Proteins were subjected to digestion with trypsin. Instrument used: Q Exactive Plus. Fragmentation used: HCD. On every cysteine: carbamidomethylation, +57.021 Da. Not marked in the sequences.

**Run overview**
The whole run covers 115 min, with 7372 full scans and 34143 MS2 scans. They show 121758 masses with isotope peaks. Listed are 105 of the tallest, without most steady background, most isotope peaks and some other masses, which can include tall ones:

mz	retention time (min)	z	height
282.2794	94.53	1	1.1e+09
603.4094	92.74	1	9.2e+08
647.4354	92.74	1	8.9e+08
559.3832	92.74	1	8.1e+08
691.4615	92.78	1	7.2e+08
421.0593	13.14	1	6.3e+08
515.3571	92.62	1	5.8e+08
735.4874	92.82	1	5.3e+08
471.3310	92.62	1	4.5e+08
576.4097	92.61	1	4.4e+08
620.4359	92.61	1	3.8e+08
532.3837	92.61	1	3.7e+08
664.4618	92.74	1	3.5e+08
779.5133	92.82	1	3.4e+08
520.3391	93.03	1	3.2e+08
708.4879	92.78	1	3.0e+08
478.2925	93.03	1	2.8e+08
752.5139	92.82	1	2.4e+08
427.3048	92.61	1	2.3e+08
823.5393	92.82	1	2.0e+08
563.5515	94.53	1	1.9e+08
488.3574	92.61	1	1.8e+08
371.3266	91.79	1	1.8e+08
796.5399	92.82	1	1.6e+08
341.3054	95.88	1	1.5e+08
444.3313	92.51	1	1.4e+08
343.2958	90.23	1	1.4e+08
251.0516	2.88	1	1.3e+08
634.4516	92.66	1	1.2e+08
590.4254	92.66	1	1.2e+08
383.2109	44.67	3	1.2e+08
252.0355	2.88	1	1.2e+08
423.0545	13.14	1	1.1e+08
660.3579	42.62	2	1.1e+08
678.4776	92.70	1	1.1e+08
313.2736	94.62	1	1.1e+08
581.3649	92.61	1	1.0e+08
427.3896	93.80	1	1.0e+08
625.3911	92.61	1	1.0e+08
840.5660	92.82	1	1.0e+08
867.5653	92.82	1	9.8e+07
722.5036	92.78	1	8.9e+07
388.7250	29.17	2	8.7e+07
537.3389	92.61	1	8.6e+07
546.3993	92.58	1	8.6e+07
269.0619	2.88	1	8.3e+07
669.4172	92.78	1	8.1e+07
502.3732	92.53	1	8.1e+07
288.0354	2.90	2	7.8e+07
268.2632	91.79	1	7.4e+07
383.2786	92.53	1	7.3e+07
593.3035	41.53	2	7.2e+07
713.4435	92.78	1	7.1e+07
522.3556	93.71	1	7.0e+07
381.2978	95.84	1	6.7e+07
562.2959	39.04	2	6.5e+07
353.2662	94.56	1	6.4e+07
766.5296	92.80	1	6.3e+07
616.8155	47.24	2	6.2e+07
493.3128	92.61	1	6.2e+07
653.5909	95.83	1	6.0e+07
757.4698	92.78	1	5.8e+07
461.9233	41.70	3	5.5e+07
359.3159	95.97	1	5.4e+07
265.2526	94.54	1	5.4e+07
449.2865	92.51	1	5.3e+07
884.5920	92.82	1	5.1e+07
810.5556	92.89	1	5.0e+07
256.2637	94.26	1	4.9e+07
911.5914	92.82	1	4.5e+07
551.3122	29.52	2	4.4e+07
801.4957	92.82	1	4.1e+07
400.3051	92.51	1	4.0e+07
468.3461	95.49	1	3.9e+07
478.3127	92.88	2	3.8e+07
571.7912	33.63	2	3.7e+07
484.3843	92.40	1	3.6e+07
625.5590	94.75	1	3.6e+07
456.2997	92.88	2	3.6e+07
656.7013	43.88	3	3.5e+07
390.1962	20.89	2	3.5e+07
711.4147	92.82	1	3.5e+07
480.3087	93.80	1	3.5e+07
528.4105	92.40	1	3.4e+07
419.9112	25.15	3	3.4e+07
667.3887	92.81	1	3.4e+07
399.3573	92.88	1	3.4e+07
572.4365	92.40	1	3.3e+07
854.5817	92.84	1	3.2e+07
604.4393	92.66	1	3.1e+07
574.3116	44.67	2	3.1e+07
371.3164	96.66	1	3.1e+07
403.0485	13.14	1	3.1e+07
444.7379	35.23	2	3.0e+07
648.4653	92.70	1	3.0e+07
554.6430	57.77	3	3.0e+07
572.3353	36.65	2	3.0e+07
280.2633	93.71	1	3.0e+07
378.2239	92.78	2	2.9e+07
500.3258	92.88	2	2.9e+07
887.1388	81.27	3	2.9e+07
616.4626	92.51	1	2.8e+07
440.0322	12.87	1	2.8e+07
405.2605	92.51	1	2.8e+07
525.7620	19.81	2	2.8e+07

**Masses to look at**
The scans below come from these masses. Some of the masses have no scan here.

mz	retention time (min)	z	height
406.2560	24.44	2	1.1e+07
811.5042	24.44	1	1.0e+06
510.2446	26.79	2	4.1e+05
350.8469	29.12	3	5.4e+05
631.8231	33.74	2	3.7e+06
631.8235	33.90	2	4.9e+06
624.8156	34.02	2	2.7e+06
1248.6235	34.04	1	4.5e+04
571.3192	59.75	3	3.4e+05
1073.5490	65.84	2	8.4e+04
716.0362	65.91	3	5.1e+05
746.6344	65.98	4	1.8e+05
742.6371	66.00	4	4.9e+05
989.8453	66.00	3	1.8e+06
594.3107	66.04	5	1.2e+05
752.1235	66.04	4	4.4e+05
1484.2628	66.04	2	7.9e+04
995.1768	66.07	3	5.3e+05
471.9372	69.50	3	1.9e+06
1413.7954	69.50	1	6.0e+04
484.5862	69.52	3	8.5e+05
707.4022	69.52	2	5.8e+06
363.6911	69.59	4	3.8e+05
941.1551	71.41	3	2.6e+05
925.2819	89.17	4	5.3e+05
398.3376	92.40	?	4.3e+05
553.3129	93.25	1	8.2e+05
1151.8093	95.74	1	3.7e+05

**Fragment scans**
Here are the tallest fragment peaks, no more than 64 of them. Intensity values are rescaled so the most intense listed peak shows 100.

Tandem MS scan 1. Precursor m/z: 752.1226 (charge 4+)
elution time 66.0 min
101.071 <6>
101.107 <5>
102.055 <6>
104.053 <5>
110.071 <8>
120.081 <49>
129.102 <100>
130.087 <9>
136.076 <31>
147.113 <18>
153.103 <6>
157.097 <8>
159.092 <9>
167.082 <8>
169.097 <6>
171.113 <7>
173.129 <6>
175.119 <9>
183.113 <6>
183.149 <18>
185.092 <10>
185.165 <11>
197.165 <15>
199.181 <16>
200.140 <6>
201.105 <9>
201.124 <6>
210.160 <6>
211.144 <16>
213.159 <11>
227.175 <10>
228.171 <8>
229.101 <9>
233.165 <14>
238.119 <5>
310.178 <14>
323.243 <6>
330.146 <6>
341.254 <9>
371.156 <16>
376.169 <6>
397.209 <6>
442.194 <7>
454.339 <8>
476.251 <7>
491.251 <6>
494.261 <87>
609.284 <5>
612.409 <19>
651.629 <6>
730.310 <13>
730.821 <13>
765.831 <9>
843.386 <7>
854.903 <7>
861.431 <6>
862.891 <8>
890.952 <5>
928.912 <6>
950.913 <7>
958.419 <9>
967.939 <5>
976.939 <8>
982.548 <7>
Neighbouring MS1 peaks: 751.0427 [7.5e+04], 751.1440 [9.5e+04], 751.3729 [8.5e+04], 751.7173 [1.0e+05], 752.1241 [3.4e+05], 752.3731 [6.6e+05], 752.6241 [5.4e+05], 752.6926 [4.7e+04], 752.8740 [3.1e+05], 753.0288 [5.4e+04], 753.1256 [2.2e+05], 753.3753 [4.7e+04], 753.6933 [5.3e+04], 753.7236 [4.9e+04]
First choice: unassigned

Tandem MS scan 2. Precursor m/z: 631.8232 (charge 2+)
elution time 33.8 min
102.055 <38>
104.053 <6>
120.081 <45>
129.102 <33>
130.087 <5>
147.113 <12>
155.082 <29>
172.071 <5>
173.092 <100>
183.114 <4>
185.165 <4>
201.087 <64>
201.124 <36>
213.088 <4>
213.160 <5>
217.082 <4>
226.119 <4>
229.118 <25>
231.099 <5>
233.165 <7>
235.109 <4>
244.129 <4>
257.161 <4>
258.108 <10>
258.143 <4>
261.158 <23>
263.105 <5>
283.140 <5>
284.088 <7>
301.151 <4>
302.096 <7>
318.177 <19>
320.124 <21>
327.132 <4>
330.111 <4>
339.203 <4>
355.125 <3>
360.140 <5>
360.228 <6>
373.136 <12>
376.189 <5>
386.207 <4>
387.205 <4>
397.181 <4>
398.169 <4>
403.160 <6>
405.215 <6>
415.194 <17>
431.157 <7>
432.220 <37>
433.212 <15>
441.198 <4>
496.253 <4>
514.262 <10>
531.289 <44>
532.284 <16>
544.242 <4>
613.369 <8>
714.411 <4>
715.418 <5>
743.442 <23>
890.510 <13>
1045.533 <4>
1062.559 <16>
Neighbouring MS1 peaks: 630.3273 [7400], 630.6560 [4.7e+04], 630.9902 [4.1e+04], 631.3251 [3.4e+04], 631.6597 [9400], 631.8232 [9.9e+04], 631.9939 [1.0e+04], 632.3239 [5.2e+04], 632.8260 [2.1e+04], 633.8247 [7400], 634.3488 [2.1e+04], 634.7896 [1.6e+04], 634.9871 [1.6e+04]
First choice: unknown

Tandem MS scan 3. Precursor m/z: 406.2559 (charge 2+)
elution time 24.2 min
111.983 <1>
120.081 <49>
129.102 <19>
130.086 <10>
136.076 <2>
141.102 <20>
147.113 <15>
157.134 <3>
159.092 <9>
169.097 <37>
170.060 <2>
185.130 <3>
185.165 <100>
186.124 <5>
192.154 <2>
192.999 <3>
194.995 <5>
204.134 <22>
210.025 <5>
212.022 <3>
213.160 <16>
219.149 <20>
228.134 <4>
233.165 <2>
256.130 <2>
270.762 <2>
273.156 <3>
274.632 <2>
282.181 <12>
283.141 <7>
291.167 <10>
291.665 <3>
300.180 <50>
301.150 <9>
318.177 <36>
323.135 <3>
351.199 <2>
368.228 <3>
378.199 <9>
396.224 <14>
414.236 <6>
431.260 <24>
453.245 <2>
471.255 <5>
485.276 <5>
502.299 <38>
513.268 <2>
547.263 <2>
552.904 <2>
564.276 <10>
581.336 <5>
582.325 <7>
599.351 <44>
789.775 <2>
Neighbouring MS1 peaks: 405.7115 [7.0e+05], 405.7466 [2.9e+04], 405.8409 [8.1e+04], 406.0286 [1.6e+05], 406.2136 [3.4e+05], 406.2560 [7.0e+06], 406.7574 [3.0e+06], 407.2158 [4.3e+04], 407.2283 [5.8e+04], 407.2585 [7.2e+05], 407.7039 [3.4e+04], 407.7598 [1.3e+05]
First choice: VIPALNGK
Conf.: very strong, 98%
Annotation: 129.10 is y1-H2O, 130.09 is y1-NH3, 141.10 is int. PA-CO, 147.11 is y1, 157.13 is int. AL-CO, 169.10 is int. PA, 185.13 is int. AL, 185.17 is a2, 186.12 is y2-H2O, 204.13 is y2, 213.16 is b2, 228.13 is int. LN, 282.18 is int. IPA, 291.67 is y6-NH3++, 300.18 is y6++, 301.15 is y3-NH3, 318.18 is y3, 396.22 is int. PALN, 414.24 is y4-NH3, 431.26 is y4, 453.25 is int. PALNG, 485.28 is y5-NH3, 502.30 is y5, 582.33 is y6-NH3, 599.35 is y6

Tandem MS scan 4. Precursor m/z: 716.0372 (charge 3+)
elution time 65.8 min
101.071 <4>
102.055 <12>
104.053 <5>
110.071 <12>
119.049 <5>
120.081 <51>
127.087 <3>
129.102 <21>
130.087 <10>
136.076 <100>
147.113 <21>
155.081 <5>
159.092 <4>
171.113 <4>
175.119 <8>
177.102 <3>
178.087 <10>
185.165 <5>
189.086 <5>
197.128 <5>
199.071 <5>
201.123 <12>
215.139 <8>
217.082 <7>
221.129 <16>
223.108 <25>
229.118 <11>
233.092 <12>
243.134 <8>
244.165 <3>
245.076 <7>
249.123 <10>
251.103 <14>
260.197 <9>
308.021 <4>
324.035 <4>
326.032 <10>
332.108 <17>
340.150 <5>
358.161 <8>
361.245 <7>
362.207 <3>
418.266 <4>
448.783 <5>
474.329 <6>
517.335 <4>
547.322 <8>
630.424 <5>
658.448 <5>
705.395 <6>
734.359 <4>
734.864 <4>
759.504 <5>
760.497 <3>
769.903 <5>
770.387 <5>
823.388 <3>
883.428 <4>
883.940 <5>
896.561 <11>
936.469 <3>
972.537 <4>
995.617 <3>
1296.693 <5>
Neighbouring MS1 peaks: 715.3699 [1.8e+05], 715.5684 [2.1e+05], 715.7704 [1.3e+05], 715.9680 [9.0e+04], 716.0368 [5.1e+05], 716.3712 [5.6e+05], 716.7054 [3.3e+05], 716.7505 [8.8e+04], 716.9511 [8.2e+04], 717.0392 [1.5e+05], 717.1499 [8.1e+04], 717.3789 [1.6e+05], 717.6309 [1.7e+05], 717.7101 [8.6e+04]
First choice: YSEDLELDDAVHTAILTLK
Conf.: very strong, 99%
Annotation: 102.06 is immonium E, 110.07 is immonium H, 129.10 is y1-H2O, 130.09 is y1-NH3, 136.08 is immonium Y, 147.11 is y1, 171.11 is int. AV, 189.09 is int. SE-CO, 197.13 is int. LT-H2O, 199.07 is int. SE-H2O, 201.12 is int. DL-CO, 215.14 is int. LT, 217.08 is int. SE, 223.11 is a2, 229.12 is int. DL, 233.09 is b2-H2O, 243.13 is int. LE, 245.08 is int. ED, 251.10 is b2, 260.20 is y2, 332.11 is int. SED, 340.15 is int. EDL-H2O, 358.16 is int. EDL, 361.25 is y3, 448.78 is y8++, 474.33 is y4, 658.45 is y6, 705.40 is y13++, 759.50 is y7, 896.56 is y8, 995.62 is y9

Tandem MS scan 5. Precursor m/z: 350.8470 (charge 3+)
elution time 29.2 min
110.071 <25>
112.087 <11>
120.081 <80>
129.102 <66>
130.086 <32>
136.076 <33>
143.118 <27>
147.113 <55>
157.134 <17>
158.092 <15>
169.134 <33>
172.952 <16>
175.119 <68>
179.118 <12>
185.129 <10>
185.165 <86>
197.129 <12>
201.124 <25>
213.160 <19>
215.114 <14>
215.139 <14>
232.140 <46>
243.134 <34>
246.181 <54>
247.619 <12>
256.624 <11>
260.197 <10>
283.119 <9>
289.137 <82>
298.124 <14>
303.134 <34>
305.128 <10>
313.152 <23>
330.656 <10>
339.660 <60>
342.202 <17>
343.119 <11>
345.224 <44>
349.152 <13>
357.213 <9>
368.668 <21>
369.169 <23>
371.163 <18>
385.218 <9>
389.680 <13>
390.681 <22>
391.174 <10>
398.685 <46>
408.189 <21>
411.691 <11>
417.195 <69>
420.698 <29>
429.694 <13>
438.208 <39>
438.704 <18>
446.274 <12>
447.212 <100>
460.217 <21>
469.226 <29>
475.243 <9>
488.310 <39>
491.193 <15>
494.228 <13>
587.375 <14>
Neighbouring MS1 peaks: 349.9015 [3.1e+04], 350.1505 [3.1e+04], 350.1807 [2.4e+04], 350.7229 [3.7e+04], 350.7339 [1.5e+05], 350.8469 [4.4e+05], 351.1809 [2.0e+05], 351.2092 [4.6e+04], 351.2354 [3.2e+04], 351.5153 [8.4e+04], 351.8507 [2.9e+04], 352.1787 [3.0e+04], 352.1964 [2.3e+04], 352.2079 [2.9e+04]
First choice: IPVGAETLGR, carrying a calcium ion in place of two protons (+37.947 Da) at an undetermined site
Conf.: strong, 90%
Annotation: 112.09 is immonium R-NH3, 158.09 is y1-NH3, 175.12 is y1, 215.11 is y2-NH3, 232.14 is y2, 313.15 is y9+++, 345.22 is y3, 371.16 is y7++, 411.69 is y8-H2O++, 420.70 is y8++, 446.27 is y4, 460.22 is y9-H2O++, 469.23 is y9++

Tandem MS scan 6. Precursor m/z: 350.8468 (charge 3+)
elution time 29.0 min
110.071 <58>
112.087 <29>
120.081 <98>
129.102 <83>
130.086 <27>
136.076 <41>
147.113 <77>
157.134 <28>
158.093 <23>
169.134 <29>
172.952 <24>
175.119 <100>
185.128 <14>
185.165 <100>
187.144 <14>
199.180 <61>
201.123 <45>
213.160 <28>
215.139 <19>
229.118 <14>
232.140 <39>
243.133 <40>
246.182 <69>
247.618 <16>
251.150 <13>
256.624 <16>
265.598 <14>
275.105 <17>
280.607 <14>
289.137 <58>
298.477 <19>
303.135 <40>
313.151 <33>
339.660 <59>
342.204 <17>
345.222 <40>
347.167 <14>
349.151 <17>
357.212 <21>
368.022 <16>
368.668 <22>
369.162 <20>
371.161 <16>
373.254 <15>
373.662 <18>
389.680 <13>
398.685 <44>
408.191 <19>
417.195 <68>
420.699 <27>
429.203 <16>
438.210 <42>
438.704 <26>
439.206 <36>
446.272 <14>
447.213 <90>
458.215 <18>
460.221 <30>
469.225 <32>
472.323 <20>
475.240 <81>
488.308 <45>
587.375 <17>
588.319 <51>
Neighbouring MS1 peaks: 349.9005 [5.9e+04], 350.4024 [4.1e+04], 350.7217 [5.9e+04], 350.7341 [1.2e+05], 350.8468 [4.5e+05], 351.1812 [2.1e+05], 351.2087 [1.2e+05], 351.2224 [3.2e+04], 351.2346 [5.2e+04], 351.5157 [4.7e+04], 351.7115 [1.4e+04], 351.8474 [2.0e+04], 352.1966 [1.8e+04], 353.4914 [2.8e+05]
First choice: IPVGAETLGR plus a calcium ion in place of two protons (+37.947 Da), site not determined
Conf.: weak, 40%
Annotation: 112.09 is immonium R-NH3, 158.09 is y1-NH3, 175.12 is y1, 232.14 is y2, 313.15 is y9+++, 345.22 is y3, 371.16 is y7++, 420.70 is y8++, 446.27 is y4, 460.22 is y9-H2O++, 469.23 is y9++

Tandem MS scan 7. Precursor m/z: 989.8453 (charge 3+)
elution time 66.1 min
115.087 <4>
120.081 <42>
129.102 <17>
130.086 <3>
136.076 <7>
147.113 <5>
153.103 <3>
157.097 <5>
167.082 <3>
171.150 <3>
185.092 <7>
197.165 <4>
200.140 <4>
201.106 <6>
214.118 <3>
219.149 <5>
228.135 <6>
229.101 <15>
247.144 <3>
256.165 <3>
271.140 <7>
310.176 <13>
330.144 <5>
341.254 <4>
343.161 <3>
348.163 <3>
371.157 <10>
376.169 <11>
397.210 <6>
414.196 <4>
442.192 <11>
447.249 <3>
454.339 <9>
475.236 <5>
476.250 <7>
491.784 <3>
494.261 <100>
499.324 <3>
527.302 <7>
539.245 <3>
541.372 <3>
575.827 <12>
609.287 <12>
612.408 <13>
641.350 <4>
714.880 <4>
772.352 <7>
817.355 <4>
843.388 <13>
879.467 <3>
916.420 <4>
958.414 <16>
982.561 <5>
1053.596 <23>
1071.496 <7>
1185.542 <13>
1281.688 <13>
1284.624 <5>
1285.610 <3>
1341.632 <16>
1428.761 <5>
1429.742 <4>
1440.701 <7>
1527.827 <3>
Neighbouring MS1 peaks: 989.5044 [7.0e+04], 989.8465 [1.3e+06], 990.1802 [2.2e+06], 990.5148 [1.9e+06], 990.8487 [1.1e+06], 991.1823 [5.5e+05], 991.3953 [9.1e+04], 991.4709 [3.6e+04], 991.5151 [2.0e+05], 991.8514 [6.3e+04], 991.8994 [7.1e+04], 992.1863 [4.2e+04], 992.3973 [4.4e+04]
First choice: KVIISAPSADAPMFVVGVNLDAYDPSYK
Conf.: very strong, 99%
Annotation: 120.08 is immonium F, 129.10 is y1-H2O, 130.09 is y1-NH3, 136.08 is immonium Y, 147.11 is y1, 157.10 is int. VG, 167.08 is int. PS-H2O, 185.09 is int. PS, 200.14 is int. NL-CO, 201.11 is int. PM-CO, 214.12 is int. VN, 219.15 is int. FV-CO, 228.14 is int. NL, 229.10 is int. PM, 247.14 is int. FV, 256.17 is int. VVG, 271.14 is int. GVN, 310.18 is y2, 341.25 is b3, 343.16 is int. NLD, 371.16 is int. PSAD, 376.17 is int. PMF, 397.21 is y3, 414.20 is int. NLDA, 442.19 is int. PSADA, 454.34 is b4, 475.24 is int. PMFV, 476.25 is y4-H2O, 491.78 is b10++, 494.26 is y4, 527.30 is b11++, 539.25 is int. PSADAP, 541.37 is b5, 575.83 is b12++, 609.29 is y5, 612.41 is b6, 641.35 is b13++, 714.88 is b14++, 772.35 is y6, 843.39 is y7, 958.41 is y8, 982.56 is b10, 1053.60 is b11, 1071.50 is y9, 1185.54 is y10, 1281.69 is b13, 1341.63 is y12, 1428.76 is b14, 1440.70 is y13, 1527.83 is b15

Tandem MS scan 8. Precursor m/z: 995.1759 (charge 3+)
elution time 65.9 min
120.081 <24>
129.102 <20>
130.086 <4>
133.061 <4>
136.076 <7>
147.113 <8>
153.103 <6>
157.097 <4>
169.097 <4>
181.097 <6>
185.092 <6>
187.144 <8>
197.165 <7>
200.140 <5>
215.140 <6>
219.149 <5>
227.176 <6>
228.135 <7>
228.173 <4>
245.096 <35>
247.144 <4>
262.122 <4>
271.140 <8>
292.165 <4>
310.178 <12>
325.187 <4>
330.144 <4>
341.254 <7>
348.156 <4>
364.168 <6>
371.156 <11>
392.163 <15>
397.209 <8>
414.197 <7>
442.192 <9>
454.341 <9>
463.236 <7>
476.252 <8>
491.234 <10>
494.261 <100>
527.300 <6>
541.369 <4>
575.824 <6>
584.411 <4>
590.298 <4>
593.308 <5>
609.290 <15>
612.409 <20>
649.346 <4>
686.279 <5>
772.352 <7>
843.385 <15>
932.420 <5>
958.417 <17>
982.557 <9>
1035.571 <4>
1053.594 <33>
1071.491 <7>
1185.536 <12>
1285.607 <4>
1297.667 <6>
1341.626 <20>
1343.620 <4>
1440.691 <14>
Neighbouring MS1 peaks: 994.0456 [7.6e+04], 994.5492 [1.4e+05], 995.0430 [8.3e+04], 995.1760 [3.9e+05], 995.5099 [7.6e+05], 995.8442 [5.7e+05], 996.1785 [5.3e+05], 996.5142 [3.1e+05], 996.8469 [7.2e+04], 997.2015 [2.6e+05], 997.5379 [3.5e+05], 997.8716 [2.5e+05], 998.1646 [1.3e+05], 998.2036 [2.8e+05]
Compared with scan 7, the neutral mass is about 15.99 Da heavier. The peaks in common include scan 7's y5, y6, y7, y8, y9, y10, y12 and y13. Shifted by that mass, divided by the ion's charge: that scan's b13 to 1297.67, b13++ to 649.35.
First choice: KVIISAPSADAPM[+15.9949]FVVGVNLDAYDPSYK
Conf.: very strong, 99%
Annotation: 120.08 is immonium F, 129.10 is y1-H2O, 130.09 is y1-NH3, 136.08 is immonium Y, 147.11 is y1, 157.10 is int. VG, 169.10 is int. AP, 185.09 is int. PS, 200.14 is int. NL-CO, 219.15 is int. FV-CO, 227.18 is int. II, 228.14 is int. NL, 228.17 is b2, 245.10 is int. PM[+15.9949], 247.14 is int. FV, 271.14 is int. GVN, 292.17 is y2-H2O, 310.18 is y2, 330.14 is int. PSY-H2O, 341.25 is b3, 348.16 is int. PSY, 371.16 is int. PSAD, 392.16 is int. PM[+15.9949]F, 397.21 is y3, 414.20 is int. NLDA, 442.19 is int. PSADA, 454.34 is b4, 476.25 is y4-H2O, 491.23 is int. PM[+15.9949]FV, 494.26 is y4, 527.30 is b11++, 541.37 is b5, 575.82 is b12++, 584.41 is a6, 590.30 is int. PM[+15.9949]FVV, 609.29 is y5, 612.41 is b6, 649.35 is b13++, 772.35 is y6, 843.39 is y7, 958.42 is y8, 982.56 is b10, 1035.57 is b11-H2O, 1053.59 is b11, 1071.49 is y9, 1185.54 is y10, 1297.67 is b13, 1341.63 is y12, 1440.69 is y13

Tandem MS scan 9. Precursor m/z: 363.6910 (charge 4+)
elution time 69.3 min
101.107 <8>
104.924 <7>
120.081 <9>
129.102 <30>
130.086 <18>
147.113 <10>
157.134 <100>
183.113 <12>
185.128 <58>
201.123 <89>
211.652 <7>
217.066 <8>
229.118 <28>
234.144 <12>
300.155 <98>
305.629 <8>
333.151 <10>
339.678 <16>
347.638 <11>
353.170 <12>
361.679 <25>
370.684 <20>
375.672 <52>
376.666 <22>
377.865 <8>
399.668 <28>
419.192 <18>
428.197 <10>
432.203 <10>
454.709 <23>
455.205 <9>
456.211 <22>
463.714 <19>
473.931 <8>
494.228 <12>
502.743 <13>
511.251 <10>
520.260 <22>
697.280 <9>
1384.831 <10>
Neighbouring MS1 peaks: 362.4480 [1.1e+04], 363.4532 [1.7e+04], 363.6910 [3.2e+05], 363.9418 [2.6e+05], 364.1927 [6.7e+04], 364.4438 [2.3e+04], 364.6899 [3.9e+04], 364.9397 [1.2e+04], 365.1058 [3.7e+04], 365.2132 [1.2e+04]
First choice: AVEILADIIQNSK + a calcium ion in place of two protons (+37.947 Da) (site open)
Conf.: strong, 90%
Annotation: 101.11 is immonium K, 129.10 is y1-H2O, 130.09 is y1-NH3, 147.11 is y1, 234.14 is y2, 300.16 is b3, 419.19 is y7-H2O++, 428.20 is y7++, 454.71 is y8-H2O++, 455.21 is y8-NH3++, 463.71 is y8++, 511.25 is y9-H2O++, 520.26 is y9++

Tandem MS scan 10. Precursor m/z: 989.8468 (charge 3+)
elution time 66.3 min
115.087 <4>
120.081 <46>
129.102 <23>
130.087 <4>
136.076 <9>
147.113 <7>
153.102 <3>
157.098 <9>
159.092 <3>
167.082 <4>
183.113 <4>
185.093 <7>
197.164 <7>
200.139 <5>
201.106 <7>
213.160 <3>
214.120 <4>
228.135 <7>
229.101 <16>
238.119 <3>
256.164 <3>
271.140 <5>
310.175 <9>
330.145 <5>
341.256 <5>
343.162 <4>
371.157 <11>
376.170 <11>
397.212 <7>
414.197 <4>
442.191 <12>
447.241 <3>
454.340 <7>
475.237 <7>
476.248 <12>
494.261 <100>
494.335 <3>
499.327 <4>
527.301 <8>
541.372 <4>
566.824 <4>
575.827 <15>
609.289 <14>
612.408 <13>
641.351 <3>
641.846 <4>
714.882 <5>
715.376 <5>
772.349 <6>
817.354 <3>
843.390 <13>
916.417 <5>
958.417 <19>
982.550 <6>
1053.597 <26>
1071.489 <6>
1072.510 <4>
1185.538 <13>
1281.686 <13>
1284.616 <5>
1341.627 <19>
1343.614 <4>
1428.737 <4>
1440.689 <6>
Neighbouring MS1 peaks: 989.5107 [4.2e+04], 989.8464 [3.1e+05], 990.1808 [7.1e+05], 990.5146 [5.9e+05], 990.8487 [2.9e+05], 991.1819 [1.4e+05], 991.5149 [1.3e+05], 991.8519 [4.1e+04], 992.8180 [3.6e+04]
Same precursor as scan 7 and at about the same time. Recurring here: scan 7's y5, y6, y7, y8, y9, y10, y12 and y13.
First choice: KVIISAPSADAPMFVVGVNLDAYDPSYK
Conf.: very strong, 99%
Annotation: 120.08 is immonium F, 129.10 is y1-H2O, 130.09 is y1-NH3, 136.08 is immonium Y, 147.11 is y1, 157.10 is int. VG, 167.08 is int. PS-H2O, 185.09 is int. PS, 200.14 is int. NL-CO, 201.11 is int. PM-CO, 213.16 is int. VI, 214.12 is int. VN, 228.14 is int. NL, 229.10 is int. PM, 256.16 is int. VVG, 271.14 is int. GVN, 310.18 is y2, 341.26 is b3, 343.16 is int. NLD, 371.16 is int. PSAD, 376.17 is int. PMF, 397.21 is y3, 414.20 is int. NLDA, 442.19 is int. PSADA, 454.34 is b4, 475.24 is int. PMFV, 476.25 is y4-H2O, 494.26 is y4, 527.30 is b11++, 541.37 is b5, 566.82 is b12-H2O++, 575.83 is b12++, 609.29 is y5, 612.41 is b6, 641.35 is b13++, 641.85 is b13++ 13C, 714.88 is b14++, 772.35 is y6, 843.39 is y7, 958.42 is y8, 982.55 is b10, 1053.60 is b11, 1071.49 is y9, 1185.54 is y10, 1281.69 is b13, 1284.62 is y11, 1341.63 is y12, 1428.74 is b14, 1440.69 is y13

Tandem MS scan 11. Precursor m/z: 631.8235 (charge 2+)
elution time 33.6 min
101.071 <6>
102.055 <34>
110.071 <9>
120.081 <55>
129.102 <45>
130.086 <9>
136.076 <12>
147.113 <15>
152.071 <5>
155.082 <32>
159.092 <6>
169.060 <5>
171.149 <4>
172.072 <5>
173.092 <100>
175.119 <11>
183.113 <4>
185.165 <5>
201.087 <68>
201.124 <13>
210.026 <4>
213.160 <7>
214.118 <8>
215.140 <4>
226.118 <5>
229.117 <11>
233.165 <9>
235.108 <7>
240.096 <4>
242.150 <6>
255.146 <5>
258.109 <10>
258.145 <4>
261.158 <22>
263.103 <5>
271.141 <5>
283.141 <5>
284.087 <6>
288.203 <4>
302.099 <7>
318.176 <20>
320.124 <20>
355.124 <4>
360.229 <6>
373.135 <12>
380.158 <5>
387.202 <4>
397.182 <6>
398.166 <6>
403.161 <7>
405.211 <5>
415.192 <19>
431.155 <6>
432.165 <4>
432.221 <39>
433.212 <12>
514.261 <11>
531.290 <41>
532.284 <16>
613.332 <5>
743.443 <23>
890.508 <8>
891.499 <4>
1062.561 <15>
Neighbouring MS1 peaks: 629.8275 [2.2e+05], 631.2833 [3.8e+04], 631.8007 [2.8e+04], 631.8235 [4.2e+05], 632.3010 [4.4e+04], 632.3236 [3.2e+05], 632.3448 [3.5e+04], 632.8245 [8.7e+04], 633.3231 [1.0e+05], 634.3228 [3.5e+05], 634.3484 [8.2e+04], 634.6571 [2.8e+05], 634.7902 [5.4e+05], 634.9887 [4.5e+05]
First choice: no reliable match

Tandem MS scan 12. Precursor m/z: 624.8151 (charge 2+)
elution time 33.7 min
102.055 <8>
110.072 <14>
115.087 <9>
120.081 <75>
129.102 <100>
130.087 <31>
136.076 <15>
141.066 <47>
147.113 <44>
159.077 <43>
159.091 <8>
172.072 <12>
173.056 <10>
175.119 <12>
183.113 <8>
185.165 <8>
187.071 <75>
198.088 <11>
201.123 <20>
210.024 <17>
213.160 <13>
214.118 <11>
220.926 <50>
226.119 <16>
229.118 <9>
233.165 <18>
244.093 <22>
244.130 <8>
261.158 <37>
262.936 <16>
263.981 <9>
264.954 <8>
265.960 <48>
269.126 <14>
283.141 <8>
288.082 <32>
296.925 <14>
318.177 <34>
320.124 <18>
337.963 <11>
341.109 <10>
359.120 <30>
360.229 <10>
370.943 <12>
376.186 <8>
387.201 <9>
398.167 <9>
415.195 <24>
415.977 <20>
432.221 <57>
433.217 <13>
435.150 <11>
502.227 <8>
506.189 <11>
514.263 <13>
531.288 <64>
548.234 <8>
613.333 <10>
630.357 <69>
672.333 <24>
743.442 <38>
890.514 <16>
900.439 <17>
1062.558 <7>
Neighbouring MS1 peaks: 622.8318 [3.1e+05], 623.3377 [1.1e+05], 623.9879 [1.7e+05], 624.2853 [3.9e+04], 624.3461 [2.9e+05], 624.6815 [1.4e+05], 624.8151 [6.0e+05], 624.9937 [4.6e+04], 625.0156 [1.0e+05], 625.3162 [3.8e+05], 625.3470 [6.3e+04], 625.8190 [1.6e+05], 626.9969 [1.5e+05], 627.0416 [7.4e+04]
First choice: ADGDFLVVNGNK
Conf.: very strong, 99%
Annotation: 120.08 is immonium F, 129.10 is y1-H2O, 130.09 is y1-NH3, 147.11 is y1, 159.08 is a2, 172.07 is int. NG, 173.06 is int. DG, 185.17 is int. LV-CO, 187.07 is b2, 213.16 is int. LV, 214.12 is int. VN, 244.09 is b3, 244.13 is y2-NH3, 261.16 is y2, 288.08 is int. DGD, 318.18 is y3, 320.12 is int. GDF, 341.11 is b4-H2O, 359.12 is b4, 360.23 is int. FLV, 376.19 is int. DFL, 415.20 is y4-NH3, 432.22 is y4, 435.15 is int. DGDF, 506.19 is b5, 514.26 is y5-NH3, 531.29 is y5, 613.33 is y6-NH3, 630.36 is y6, 743.44 is y7, 890.51 is y8, 1062.56 is y10

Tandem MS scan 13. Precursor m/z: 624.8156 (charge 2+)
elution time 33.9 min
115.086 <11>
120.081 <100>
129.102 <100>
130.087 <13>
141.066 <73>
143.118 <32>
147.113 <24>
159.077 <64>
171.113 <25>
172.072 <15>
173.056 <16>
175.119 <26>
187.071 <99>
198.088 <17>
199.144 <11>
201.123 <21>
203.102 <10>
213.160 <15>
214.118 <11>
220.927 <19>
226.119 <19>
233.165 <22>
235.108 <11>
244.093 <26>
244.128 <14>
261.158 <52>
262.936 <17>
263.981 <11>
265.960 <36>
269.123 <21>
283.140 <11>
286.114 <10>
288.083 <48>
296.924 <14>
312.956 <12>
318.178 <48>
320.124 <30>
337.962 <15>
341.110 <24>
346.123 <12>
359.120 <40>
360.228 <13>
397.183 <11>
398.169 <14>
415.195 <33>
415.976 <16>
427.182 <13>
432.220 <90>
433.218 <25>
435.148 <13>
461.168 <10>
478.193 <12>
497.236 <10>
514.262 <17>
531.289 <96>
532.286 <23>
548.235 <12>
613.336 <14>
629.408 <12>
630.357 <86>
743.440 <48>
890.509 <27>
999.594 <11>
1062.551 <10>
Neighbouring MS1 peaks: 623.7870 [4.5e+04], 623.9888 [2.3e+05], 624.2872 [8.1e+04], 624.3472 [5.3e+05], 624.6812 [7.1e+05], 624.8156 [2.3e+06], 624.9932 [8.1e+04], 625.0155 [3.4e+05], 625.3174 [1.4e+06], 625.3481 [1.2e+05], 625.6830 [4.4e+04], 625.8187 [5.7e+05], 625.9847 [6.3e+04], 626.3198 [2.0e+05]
The same precursor as scan 12 and at about the same time. Shared peaks include that scan's y2, y3, y4, y5, y6, y7, y8 and y10.
First choice: ADGDFLVVNGNK
Conf.: very strong, 99%
Annotation: 120.08 is immonium F, 129.10 is y1-H2O, 130.09 is y1-NH3, 147.11 is y1, 159.08 is a2, 172.07 is int. NG, 173.06 is int. DG, 187.07 is b2, 199.14 is int. VV, 213.16 is int. LV, 214.12 is int. VN, 244.09 is b3, 244.13 is y2-NH3, 261.16 is y2, 286.11 is int. NGN, 288.08 is int. DGD, 318.18 is y3, 320.12 is int. GDF, 341.11 is b4-H2O, 359.12 is b4, 360.23 is int. FLV, 415.20 is y4-NH3, 432.22 is y4, 435.15 is int. DGDF, 514.26 is y5-NH3, 531.29 is y5, 613.34 is y6-NH3, 630.36 is y6, 743.44 is y7, 890.51 is y8, 1062.55 is y10

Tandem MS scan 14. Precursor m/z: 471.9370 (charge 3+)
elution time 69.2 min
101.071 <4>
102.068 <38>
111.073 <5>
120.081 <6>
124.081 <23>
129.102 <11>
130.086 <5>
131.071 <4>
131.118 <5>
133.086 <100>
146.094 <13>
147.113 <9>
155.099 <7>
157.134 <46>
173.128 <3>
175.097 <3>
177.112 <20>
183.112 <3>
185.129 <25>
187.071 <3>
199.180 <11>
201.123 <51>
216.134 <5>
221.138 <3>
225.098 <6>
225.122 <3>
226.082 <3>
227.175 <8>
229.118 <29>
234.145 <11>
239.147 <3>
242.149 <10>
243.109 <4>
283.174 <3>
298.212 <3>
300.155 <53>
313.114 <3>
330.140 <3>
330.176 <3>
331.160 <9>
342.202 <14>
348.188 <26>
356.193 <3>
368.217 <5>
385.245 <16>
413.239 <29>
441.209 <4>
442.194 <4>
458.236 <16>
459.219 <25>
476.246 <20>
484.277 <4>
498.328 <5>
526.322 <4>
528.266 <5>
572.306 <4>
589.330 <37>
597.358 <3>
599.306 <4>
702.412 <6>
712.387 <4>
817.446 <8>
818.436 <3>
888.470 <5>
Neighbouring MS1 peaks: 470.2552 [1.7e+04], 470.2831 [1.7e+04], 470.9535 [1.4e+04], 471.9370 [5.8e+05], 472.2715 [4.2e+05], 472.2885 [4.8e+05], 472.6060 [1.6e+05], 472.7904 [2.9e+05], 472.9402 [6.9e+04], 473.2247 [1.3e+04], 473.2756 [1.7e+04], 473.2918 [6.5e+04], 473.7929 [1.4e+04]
Relative to scan 9, this peptide measures about 37.95 Da lighter. Recurring here: that scan's b3, y1 and y2.
First choice: AVEILADIIQNSK
Conf.: very strong, 99%
Annotation: 101.07 is immonium Q, 129.10 is y1-H2O, 130.09 is y1-NH3, 147.11 is y1, 216.13 is y2-H2O, 234.15 is y2, 298.21 is int. ILA, 300.16 is b3, 330.14 is int. QNS, 330.18 is y3-H2O, 331.16 is y3-NH3, 342.20 is int. VEI, 348.19 is y3, 356.19 is int. IQN, 385.25 is a4, 413.24 is b4, 458.24 is y4-H2O, 459.22 is y4-NH3, 476.25 is y4, 498.33 is a5, 526.32 is b5, 572.31 is y5-NH3, 589.33 is y5, 597.36 is b6, 702.41 is y6, 712.39 is b7, 817.45 is y7, 888.47 is y8

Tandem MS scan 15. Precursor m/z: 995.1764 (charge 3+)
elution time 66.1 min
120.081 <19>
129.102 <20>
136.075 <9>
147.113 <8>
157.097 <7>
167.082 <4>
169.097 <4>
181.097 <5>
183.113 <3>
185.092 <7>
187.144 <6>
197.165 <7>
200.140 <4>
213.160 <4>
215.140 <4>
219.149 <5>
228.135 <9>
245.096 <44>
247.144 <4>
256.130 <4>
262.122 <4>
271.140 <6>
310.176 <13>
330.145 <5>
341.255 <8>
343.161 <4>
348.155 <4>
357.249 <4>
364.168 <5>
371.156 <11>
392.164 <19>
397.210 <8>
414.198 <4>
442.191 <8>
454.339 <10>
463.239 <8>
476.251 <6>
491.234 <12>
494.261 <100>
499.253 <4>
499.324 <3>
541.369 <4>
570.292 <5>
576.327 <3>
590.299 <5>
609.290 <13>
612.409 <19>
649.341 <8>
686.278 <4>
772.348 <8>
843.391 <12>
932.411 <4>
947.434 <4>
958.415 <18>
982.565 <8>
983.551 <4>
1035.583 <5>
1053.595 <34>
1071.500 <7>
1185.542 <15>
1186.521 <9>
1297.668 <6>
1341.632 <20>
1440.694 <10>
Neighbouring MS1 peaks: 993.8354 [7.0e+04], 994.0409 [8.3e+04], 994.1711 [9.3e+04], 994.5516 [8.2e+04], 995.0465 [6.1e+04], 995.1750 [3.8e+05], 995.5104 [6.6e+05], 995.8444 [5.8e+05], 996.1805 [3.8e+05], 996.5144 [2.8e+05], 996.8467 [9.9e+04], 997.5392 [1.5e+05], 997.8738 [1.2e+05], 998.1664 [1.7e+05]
The same precursor as scan 8 and at about the same time. The peaks in common include that scan's y5, y6, y7, y8, y9, y10, y12 and y13.
First choice: KVIISAPSADAPM[+15.9949]FVVGVNLDAYDPSYK
Conf.: very strong, 99%
Annotation: 120.08 is immonium F, 129.10 is y1-H2O, 136.08 is immonium Y, 147.11 is y1, 157.10 is int. VG, 167.08 is int. PS-H2O, 169.10 is int. AP, 185.09 is int. PS, 200.14 is int. NL-CO, 213.16 is int. VI, 219.15 is int. FV-CO, 228.14 is int. NL, 245.10 is int. PM[+15.9949], 247.14 is int. FV, 256.13 is int. SAP, 271.14 is int. GVN, 310.18 is y2, 330.15 is int. PSY-H2O, 341.26 is b3, 343.16 is int. NLD, 348.16 is int. PSY, 371.16 is int. PSAD, 392.16 is int. PM[+15.9949]F, 397.21 is y3, 414.20 is int. NLDA, 442.19 is int. PSADA, 454.34 is b4, 476.25 is y4-H2O, 491.23 is int. PM[+15.9949]FV, 494.26 is y4, 541.37 is b5, 590.30 is int. PM[+15.9949]FVV, 609.29 is y5, 612.41 is b6, 649.34 is b13++, 772.35 is y6, 843.39 is y7, 958.42 is y8, 982.57 is b10, 1035.58 is b11-H2O, 1053.60 is b11, 1071.50 is y9, 1185.54 is y10, 1297.67 is b13, 1341.63 is y12, 1440.69 is y13

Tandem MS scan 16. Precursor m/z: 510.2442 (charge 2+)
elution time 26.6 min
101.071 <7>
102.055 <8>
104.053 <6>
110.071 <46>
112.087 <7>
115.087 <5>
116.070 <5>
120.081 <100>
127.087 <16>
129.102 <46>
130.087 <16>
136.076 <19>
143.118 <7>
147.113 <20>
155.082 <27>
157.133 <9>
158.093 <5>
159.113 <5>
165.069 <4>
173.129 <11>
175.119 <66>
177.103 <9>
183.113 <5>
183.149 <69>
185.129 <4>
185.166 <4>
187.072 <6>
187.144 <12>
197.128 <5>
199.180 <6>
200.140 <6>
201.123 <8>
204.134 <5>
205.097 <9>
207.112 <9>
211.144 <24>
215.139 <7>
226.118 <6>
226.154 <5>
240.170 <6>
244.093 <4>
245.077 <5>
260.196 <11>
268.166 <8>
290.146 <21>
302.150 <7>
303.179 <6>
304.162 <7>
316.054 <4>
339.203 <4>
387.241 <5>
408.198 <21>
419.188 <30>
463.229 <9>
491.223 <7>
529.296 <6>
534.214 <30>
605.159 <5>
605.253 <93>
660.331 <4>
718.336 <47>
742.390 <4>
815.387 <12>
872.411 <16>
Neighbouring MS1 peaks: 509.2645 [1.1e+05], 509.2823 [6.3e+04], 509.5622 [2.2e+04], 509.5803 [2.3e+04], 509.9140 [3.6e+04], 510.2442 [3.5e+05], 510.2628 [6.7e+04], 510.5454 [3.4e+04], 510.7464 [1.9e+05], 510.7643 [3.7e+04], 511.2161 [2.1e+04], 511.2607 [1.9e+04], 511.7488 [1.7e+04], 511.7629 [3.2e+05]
First choice: FGPLADEDR
Conf.: very strong, 99%
Annotation: 102.06 is immonium E, 112.09 is immonium R-NH3, 120.08 is immonium F, 127.09 is int. GP-CO, 155.08 is int. GP, 157.13 is int. LA-CO, 158.09 is y1-NH3, 175.12 is y1, 177.10 is a2, 183.15 is int. PL-CO, 185.13 is int. LA, 187.07 is int. AD, 205.10 is b2, 211.14 is int. PL, 245.08 is int. DE, 268.17 is int. GPL, 290.15 is y2, 302.15 is b3, 339.20 is int. GPLA, 408.20 is y7++, 419.19 is y3, 534.21 is y4, 605.25 is y5, 718.34 is y6, 815.39 is y7, 872.41 is y8

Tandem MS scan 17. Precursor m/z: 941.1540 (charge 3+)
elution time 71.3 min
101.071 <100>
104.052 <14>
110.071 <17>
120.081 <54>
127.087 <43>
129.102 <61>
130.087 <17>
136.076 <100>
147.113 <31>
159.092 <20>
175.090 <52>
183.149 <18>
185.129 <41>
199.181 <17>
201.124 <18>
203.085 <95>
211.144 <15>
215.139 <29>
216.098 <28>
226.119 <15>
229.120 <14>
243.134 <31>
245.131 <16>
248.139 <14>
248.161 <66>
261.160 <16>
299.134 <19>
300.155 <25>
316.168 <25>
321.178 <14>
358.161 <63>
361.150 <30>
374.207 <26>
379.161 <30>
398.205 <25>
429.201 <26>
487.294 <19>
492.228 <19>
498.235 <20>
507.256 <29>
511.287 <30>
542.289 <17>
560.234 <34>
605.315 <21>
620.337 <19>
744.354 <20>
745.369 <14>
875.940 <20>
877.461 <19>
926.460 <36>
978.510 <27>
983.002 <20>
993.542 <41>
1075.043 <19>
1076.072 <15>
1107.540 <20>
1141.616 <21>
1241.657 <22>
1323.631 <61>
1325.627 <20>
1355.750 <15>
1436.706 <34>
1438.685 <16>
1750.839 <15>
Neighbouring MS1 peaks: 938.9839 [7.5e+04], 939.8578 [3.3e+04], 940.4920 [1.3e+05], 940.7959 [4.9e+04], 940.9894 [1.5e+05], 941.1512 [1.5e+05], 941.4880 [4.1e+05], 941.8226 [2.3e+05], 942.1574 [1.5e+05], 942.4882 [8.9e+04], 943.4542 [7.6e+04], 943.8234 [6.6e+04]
First choice: AMLEDIAILTGGTVISEETGSKLEDTK
Conf.: weak, 45%
Also possible: AMLEDIAILTGGTVISEETGSKIEDTK (very weak, 15%); AMLEDLAILTGGTVISEETGSKIEDTK (very weak, 15%); AMLEDIAIITGGTVISEETGSKIEDTK (very weak, 15%)
Annotation (best match): 104.05 is immonium M, 129.10 is y1-H2O, 130.09 is y1-NH3, 147.11 is y1, 175.09 is a2, 203.09 is b2, 216.10 is int. TGG, 248.16 is y2, 300.16 is int. DIA, 316.17 is b3, 358.16 is int. LED, 492.23 is y4, 560.23 is b5, 605.32 is y5, 744.35 is b7, 875.94 is y17++, 877.46 is y8, 926.46 is y18++, 978.51 is y9, 983.00 is y19++, 1107.54 is y10, 1323.63 is y12, 1436.71 is y13, 1750.84 is y17

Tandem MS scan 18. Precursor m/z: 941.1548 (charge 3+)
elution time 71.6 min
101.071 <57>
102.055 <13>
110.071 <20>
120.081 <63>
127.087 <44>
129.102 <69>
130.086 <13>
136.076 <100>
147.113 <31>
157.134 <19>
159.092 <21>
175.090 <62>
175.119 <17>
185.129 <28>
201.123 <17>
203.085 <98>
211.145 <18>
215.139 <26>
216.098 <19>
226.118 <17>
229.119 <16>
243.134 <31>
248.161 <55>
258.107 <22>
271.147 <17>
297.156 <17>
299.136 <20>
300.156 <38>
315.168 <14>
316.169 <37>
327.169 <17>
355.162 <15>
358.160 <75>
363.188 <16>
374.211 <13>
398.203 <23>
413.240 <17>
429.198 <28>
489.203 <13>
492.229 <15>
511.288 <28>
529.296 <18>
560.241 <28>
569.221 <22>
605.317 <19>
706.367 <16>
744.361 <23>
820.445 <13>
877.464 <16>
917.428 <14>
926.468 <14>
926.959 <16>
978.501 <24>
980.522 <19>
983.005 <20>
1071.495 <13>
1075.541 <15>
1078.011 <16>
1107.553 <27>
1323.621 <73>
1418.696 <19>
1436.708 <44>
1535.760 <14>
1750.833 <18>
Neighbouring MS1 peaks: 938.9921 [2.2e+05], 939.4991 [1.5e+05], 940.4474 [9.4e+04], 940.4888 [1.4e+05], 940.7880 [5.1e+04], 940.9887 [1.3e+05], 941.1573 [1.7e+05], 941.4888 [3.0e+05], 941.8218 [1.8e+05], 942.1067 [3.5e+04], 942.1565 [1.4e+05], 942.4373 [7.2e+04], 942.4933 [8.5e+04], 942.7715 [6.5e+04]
First choice: AMLEDIAILTGGTVISEETGSKLEDTK
Conf.: weak, 45%
Also possible: AMLEDIAILTGGTVISEETGSKIEDTK (very weak, 15%); AMLEDLAILTGGTVISEETGSKIEDTK (very weak, 15%); AMLEDIAIITGGTVISEETGSKIEDTK (very weak, 15%)
Annotation (best match): 102.06 is immonium E, 129.10 is y1-H2O, 130.09 is y1-NH3, 147.11 is y1, 175.09 is a2, 203.09 is b2, 216.10 is int. TGG, 248.16 is y2, 300.16 is int. DIA, 315.17 is int. GGTV, 316.17 is b3, 358.16 is int. LED, 363.19 is y3, 413.24 is int. DIAI, 429.20 is int. EDIA, 489.20 is int. MLED, 492.23 is y4, 560.24 is b5, 605.32 is y5, 744.36 is b7, 820.45 is y7, 877.46 is y8, 926.47 is y18++, 978.50 is y9, 983.01 is y19++, 1107.55 is y10, 1323.62 is y12, 1418.70 is y13-H2O, 1436.71 is y13, 1535.76 is y14

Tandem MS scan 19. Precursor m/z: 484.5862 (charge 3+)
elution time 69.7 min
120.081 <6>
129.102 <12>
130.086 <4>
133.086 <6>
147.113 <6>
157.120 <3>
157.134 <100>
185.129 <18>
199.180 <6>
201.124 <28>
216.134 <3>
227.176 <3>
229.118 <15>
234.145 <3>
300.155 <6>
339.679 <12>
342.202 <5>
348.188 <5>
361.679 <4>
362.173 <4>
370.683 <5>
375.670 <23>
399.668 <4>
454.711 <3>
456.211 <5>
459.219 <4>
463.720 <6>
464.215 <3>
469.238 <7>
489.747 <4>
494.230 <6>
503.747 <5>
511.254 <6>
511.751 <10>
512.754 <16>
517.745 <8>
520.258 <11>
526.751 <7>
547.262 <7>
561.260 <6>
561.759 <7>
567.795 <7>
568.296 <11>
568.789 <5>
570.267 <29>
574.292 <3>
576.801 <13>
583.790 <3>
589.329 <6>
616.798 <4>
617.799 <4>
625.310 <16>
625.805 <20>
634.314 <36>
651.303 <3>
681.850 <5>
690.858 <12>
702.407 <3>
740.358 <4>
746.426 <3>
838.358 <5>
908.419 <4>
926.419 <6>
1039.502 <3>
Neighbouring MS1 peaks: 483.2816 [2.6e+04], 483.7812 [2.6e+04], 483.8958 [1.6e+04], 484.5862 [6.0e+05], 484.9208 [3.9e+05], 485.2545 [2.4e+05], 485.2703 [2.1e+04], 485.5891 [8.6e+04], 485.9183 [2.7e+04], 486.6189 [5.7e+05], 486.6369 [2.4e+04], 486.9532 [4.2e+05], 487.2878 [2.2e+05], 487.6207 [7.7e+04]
The same neutral mass as scan 9, at another charge and at about the same time. Recurring here: scan 9's b3, y1, y2, y8++ and y9++.
First choice: AVEILADIIQNSK plus a calcium ion in place of two protons (+37.947 Da), site not determined
Conf.: strong, 90%
Annotation: 129.10 is y1-H2O, 130.09 is y1-NH3, 147.11 is y1, 216.13 is y2-H2O, 234.15 is y2, 300.16 is b3, 342.20 is int. VEI, 348.19 is y3, 454.71 is y8-H2O++, 459.22 is y4-NH3, 463.72 is y8++, 511.25 is y9-H2O++, 520.26 is y9++, 567.80 is y10-H2O++, 576.80 is y10++, 589.33 is y5, 681.85 is y12-H2O++, 690.86 is y12++, 702.41 is y6, 838.36 is y7-NH3, 908.42 is y8-H2O, 926.42 is y8, 1039.50 is y9

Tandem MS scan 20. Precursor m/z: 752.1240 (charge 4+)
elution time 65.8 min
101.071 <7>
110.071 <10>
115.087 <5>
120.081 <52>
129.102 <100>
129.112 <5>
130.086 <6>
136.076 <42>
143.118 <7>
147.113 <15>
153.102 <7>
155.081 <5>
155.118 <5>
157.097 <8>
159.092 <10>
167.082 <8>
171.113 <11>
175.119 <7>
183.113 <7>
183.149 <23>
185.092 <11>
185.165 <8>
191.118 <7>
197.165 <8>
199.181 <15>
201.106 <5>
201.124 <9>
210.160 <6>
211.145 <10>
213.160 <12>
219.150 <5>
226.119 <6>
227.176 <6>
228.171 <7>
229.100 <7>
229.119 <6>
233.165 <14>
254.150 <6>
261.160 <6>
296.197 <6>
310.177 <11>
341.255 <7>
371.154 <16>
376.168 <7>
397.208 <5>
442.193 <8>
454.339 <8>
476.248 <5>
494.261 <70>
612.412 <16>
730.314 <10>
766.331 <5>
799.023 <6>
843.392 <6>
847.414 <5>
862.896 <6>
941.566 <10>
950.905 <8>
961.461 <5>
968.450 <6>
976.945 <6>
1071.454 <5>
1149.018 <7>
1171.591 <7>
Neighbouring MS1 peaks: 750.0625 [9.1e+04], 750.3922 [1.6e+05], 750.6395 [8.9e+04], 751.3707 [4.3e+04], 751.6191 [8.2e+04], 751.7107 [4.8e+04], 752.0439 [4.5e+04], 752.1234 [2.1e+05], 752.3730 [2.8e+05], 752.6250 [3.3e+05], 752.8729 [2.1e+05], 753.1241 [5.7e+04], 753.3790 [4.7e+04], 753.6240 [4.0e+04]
First choice: KVIISAPSADAPMFVVGVNLDAYDPSYK with a calcium ion in place of two protons (+37.947 Da); the site is not settled
Conf.: weak, 40%
Annotation: 120.08 is immonium F, 129.10 is y1-H2O, 130.09 is y1-NH3, 136.08 is immonium Y, 147.11 is y1, 210.16 is b2-H2O, 211.15 is b2-NH3, 228.17 is b2, 310.18 is y2, 341.26 is b3, 371.15 is int. PSAD, 376.17 is int. PMF, 397.21 is y3, 442.19 is int. PSADA, 454.34 is b4, 476.25 is y4-H2O, 494.26 is y4, 612.41 is b6, 843.39 is y7, 862.90 is y15++, 976.95 is y17++, 1149.02 is y21++

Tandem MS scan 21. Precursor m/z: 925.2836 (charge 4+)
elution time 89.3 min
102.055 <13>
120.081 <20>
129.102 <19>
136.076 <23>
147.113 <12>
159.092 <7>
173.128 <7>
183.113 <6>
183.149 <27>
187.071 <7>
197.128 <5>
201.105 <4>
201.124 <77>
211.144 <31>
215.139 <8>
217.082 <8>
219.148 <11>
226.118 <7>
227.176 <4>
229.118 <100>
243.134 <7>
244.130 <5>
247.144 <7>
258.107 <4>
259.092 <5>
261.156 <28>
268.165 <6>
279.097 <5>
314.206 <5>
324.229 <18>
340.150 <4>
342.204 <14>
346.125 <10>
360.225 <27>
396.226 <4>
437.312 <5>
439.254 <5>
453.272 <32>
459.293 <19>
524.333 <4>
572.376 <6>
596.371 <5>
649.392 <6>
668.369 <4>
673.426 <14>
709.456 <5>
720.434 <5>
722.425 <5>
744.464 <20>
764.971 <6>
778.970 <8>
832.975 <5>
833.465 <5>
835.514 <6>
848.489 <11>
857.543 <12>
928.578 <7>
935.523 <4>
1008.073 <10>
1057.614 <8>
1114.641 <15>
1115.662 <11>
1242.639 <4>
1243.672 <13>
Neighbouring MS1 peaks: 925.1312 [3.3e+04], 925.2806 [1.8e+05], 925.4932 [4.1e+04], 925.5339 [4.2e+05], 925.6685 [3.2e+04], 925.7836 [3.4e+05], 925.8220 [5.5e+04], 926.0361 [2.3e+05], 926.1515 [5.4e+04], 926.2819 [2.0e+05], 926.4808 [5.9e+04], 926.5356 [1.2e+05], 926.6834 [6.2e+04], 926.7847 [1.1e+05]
First choice: DLLPILEPVAQSGKPLLIISEEVEGEALATLVVNK
Conf.: weak, 50%
Also possible: DILPILEPVAQSGKPLLIISEEVEGEALATLVVNK (very weak, 20%); DILPILEPVAQSGKPLLIISEEVEGEALATIVVNK (very weak, 20%)
Annotation (best match): 102.06 is immonium E, 129.10 is y1-H2O, 147.11 is y1, 183.15 is int. LP-CO, 187.07 is int. EG, 197.13 is int. PV, 201.12 is a2, 211.14 is int. LP, 215.14 is int. TL, 217.08 is int. SE, 227.18 is int. LL, 229.12 is b2, 243.13 is int. LE, 244.13 is y2-NH3, 258.11 is int. GEA, 259.09 is int. EE, 261.16 is y2, 268.17 is int. PVA, 314.21 is a3, 324.23 is int. LLP, 342.20 is b3, 346.13 is int. SEE, 360.23 is y3, 396.23 is int. PVAQ, 437.31 is int. LLPI, 439.25 is b4, 453.27 is int. PILE, 459.29 is y4, 572.38 is y5, 649.39 is int. PILEPV, 673.43 is y6, 722.43 is b14-H2O++, 744.46 is y7, 857.54 is y8, 928.58 is y9, 1057.61 is y10, 1114.64 is y11, 1243.67 is y12

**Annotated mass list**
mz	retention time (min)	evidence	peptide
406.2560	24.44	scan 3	VIPALNGK
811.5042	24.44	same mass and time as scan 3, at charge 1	VIPALNGK
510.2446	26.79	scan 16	FGPLADEDR
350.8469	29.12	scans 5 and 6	IPVGAETLGR with a calcium ion in place of two protons (+37.947 Da); the site is not settled
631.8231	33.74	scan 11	unknown
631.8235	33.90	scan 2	unknown
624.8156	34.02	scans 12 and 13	ADGDFLVVNGNK
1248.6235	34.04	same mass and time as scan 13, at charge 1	ADGDFLVVNGNK
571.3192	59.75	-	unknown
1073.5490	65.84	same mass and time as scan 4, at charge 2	YSEDLELDDAVHTAILTLK
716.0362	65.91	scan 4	YSEDLELDDAVHTAILTLK
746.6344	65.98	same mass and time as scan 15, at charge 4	KVIISAPSADAPM[+15.9949]FVVGVNLDAYDPSYK
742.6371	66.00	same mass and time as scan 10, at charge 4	KVIISAPSADAPMFVVGVNLDAYDPSYK
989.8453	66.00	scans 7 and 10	KVIISAPSADAPMFVVGVNLDAYDPSYK
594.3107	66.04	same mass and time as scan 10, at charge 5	KVIISAPSADAPMFVVGVNLDAYDPSYK
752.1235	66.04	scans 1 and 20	KVIISAPSADAPMFVVGVNLDAYDPSYK with a calcium ion in place of two protons (+37.947 Da); the site is not settled (only a guess)
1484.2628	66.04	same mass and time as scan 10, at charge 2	KVIISAPSADAPMFVVGVNLDAYDPSYK
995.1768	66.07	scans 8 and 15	KVIISAPSADAPM[+15.9949]FVVGVNLDAYDPSYK
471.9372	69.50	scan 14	AVEILADIIQNSK
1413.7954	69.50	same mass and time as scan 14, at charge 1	AVEILADIIQNSK
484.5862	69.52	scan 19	AVEILADIIQNSK with a calcium ion in place of two protons (+37.947 Da) (unlocalised)
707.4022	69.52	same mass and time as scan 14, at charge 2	AVEILADIIQNSK
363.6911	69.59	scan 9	AVEILADIIQNSK with a calcium ion in place of two protons (+37.947 Da); the site is not settled
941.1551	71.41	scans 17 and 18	AMLEDIAILTGGTVISEETGSKLEDTK (I or L uncertain)
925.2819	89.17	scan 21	DLLPILEPVAQSGKPLLIISEEVEGEALATLVVNK (I or L uncertain)
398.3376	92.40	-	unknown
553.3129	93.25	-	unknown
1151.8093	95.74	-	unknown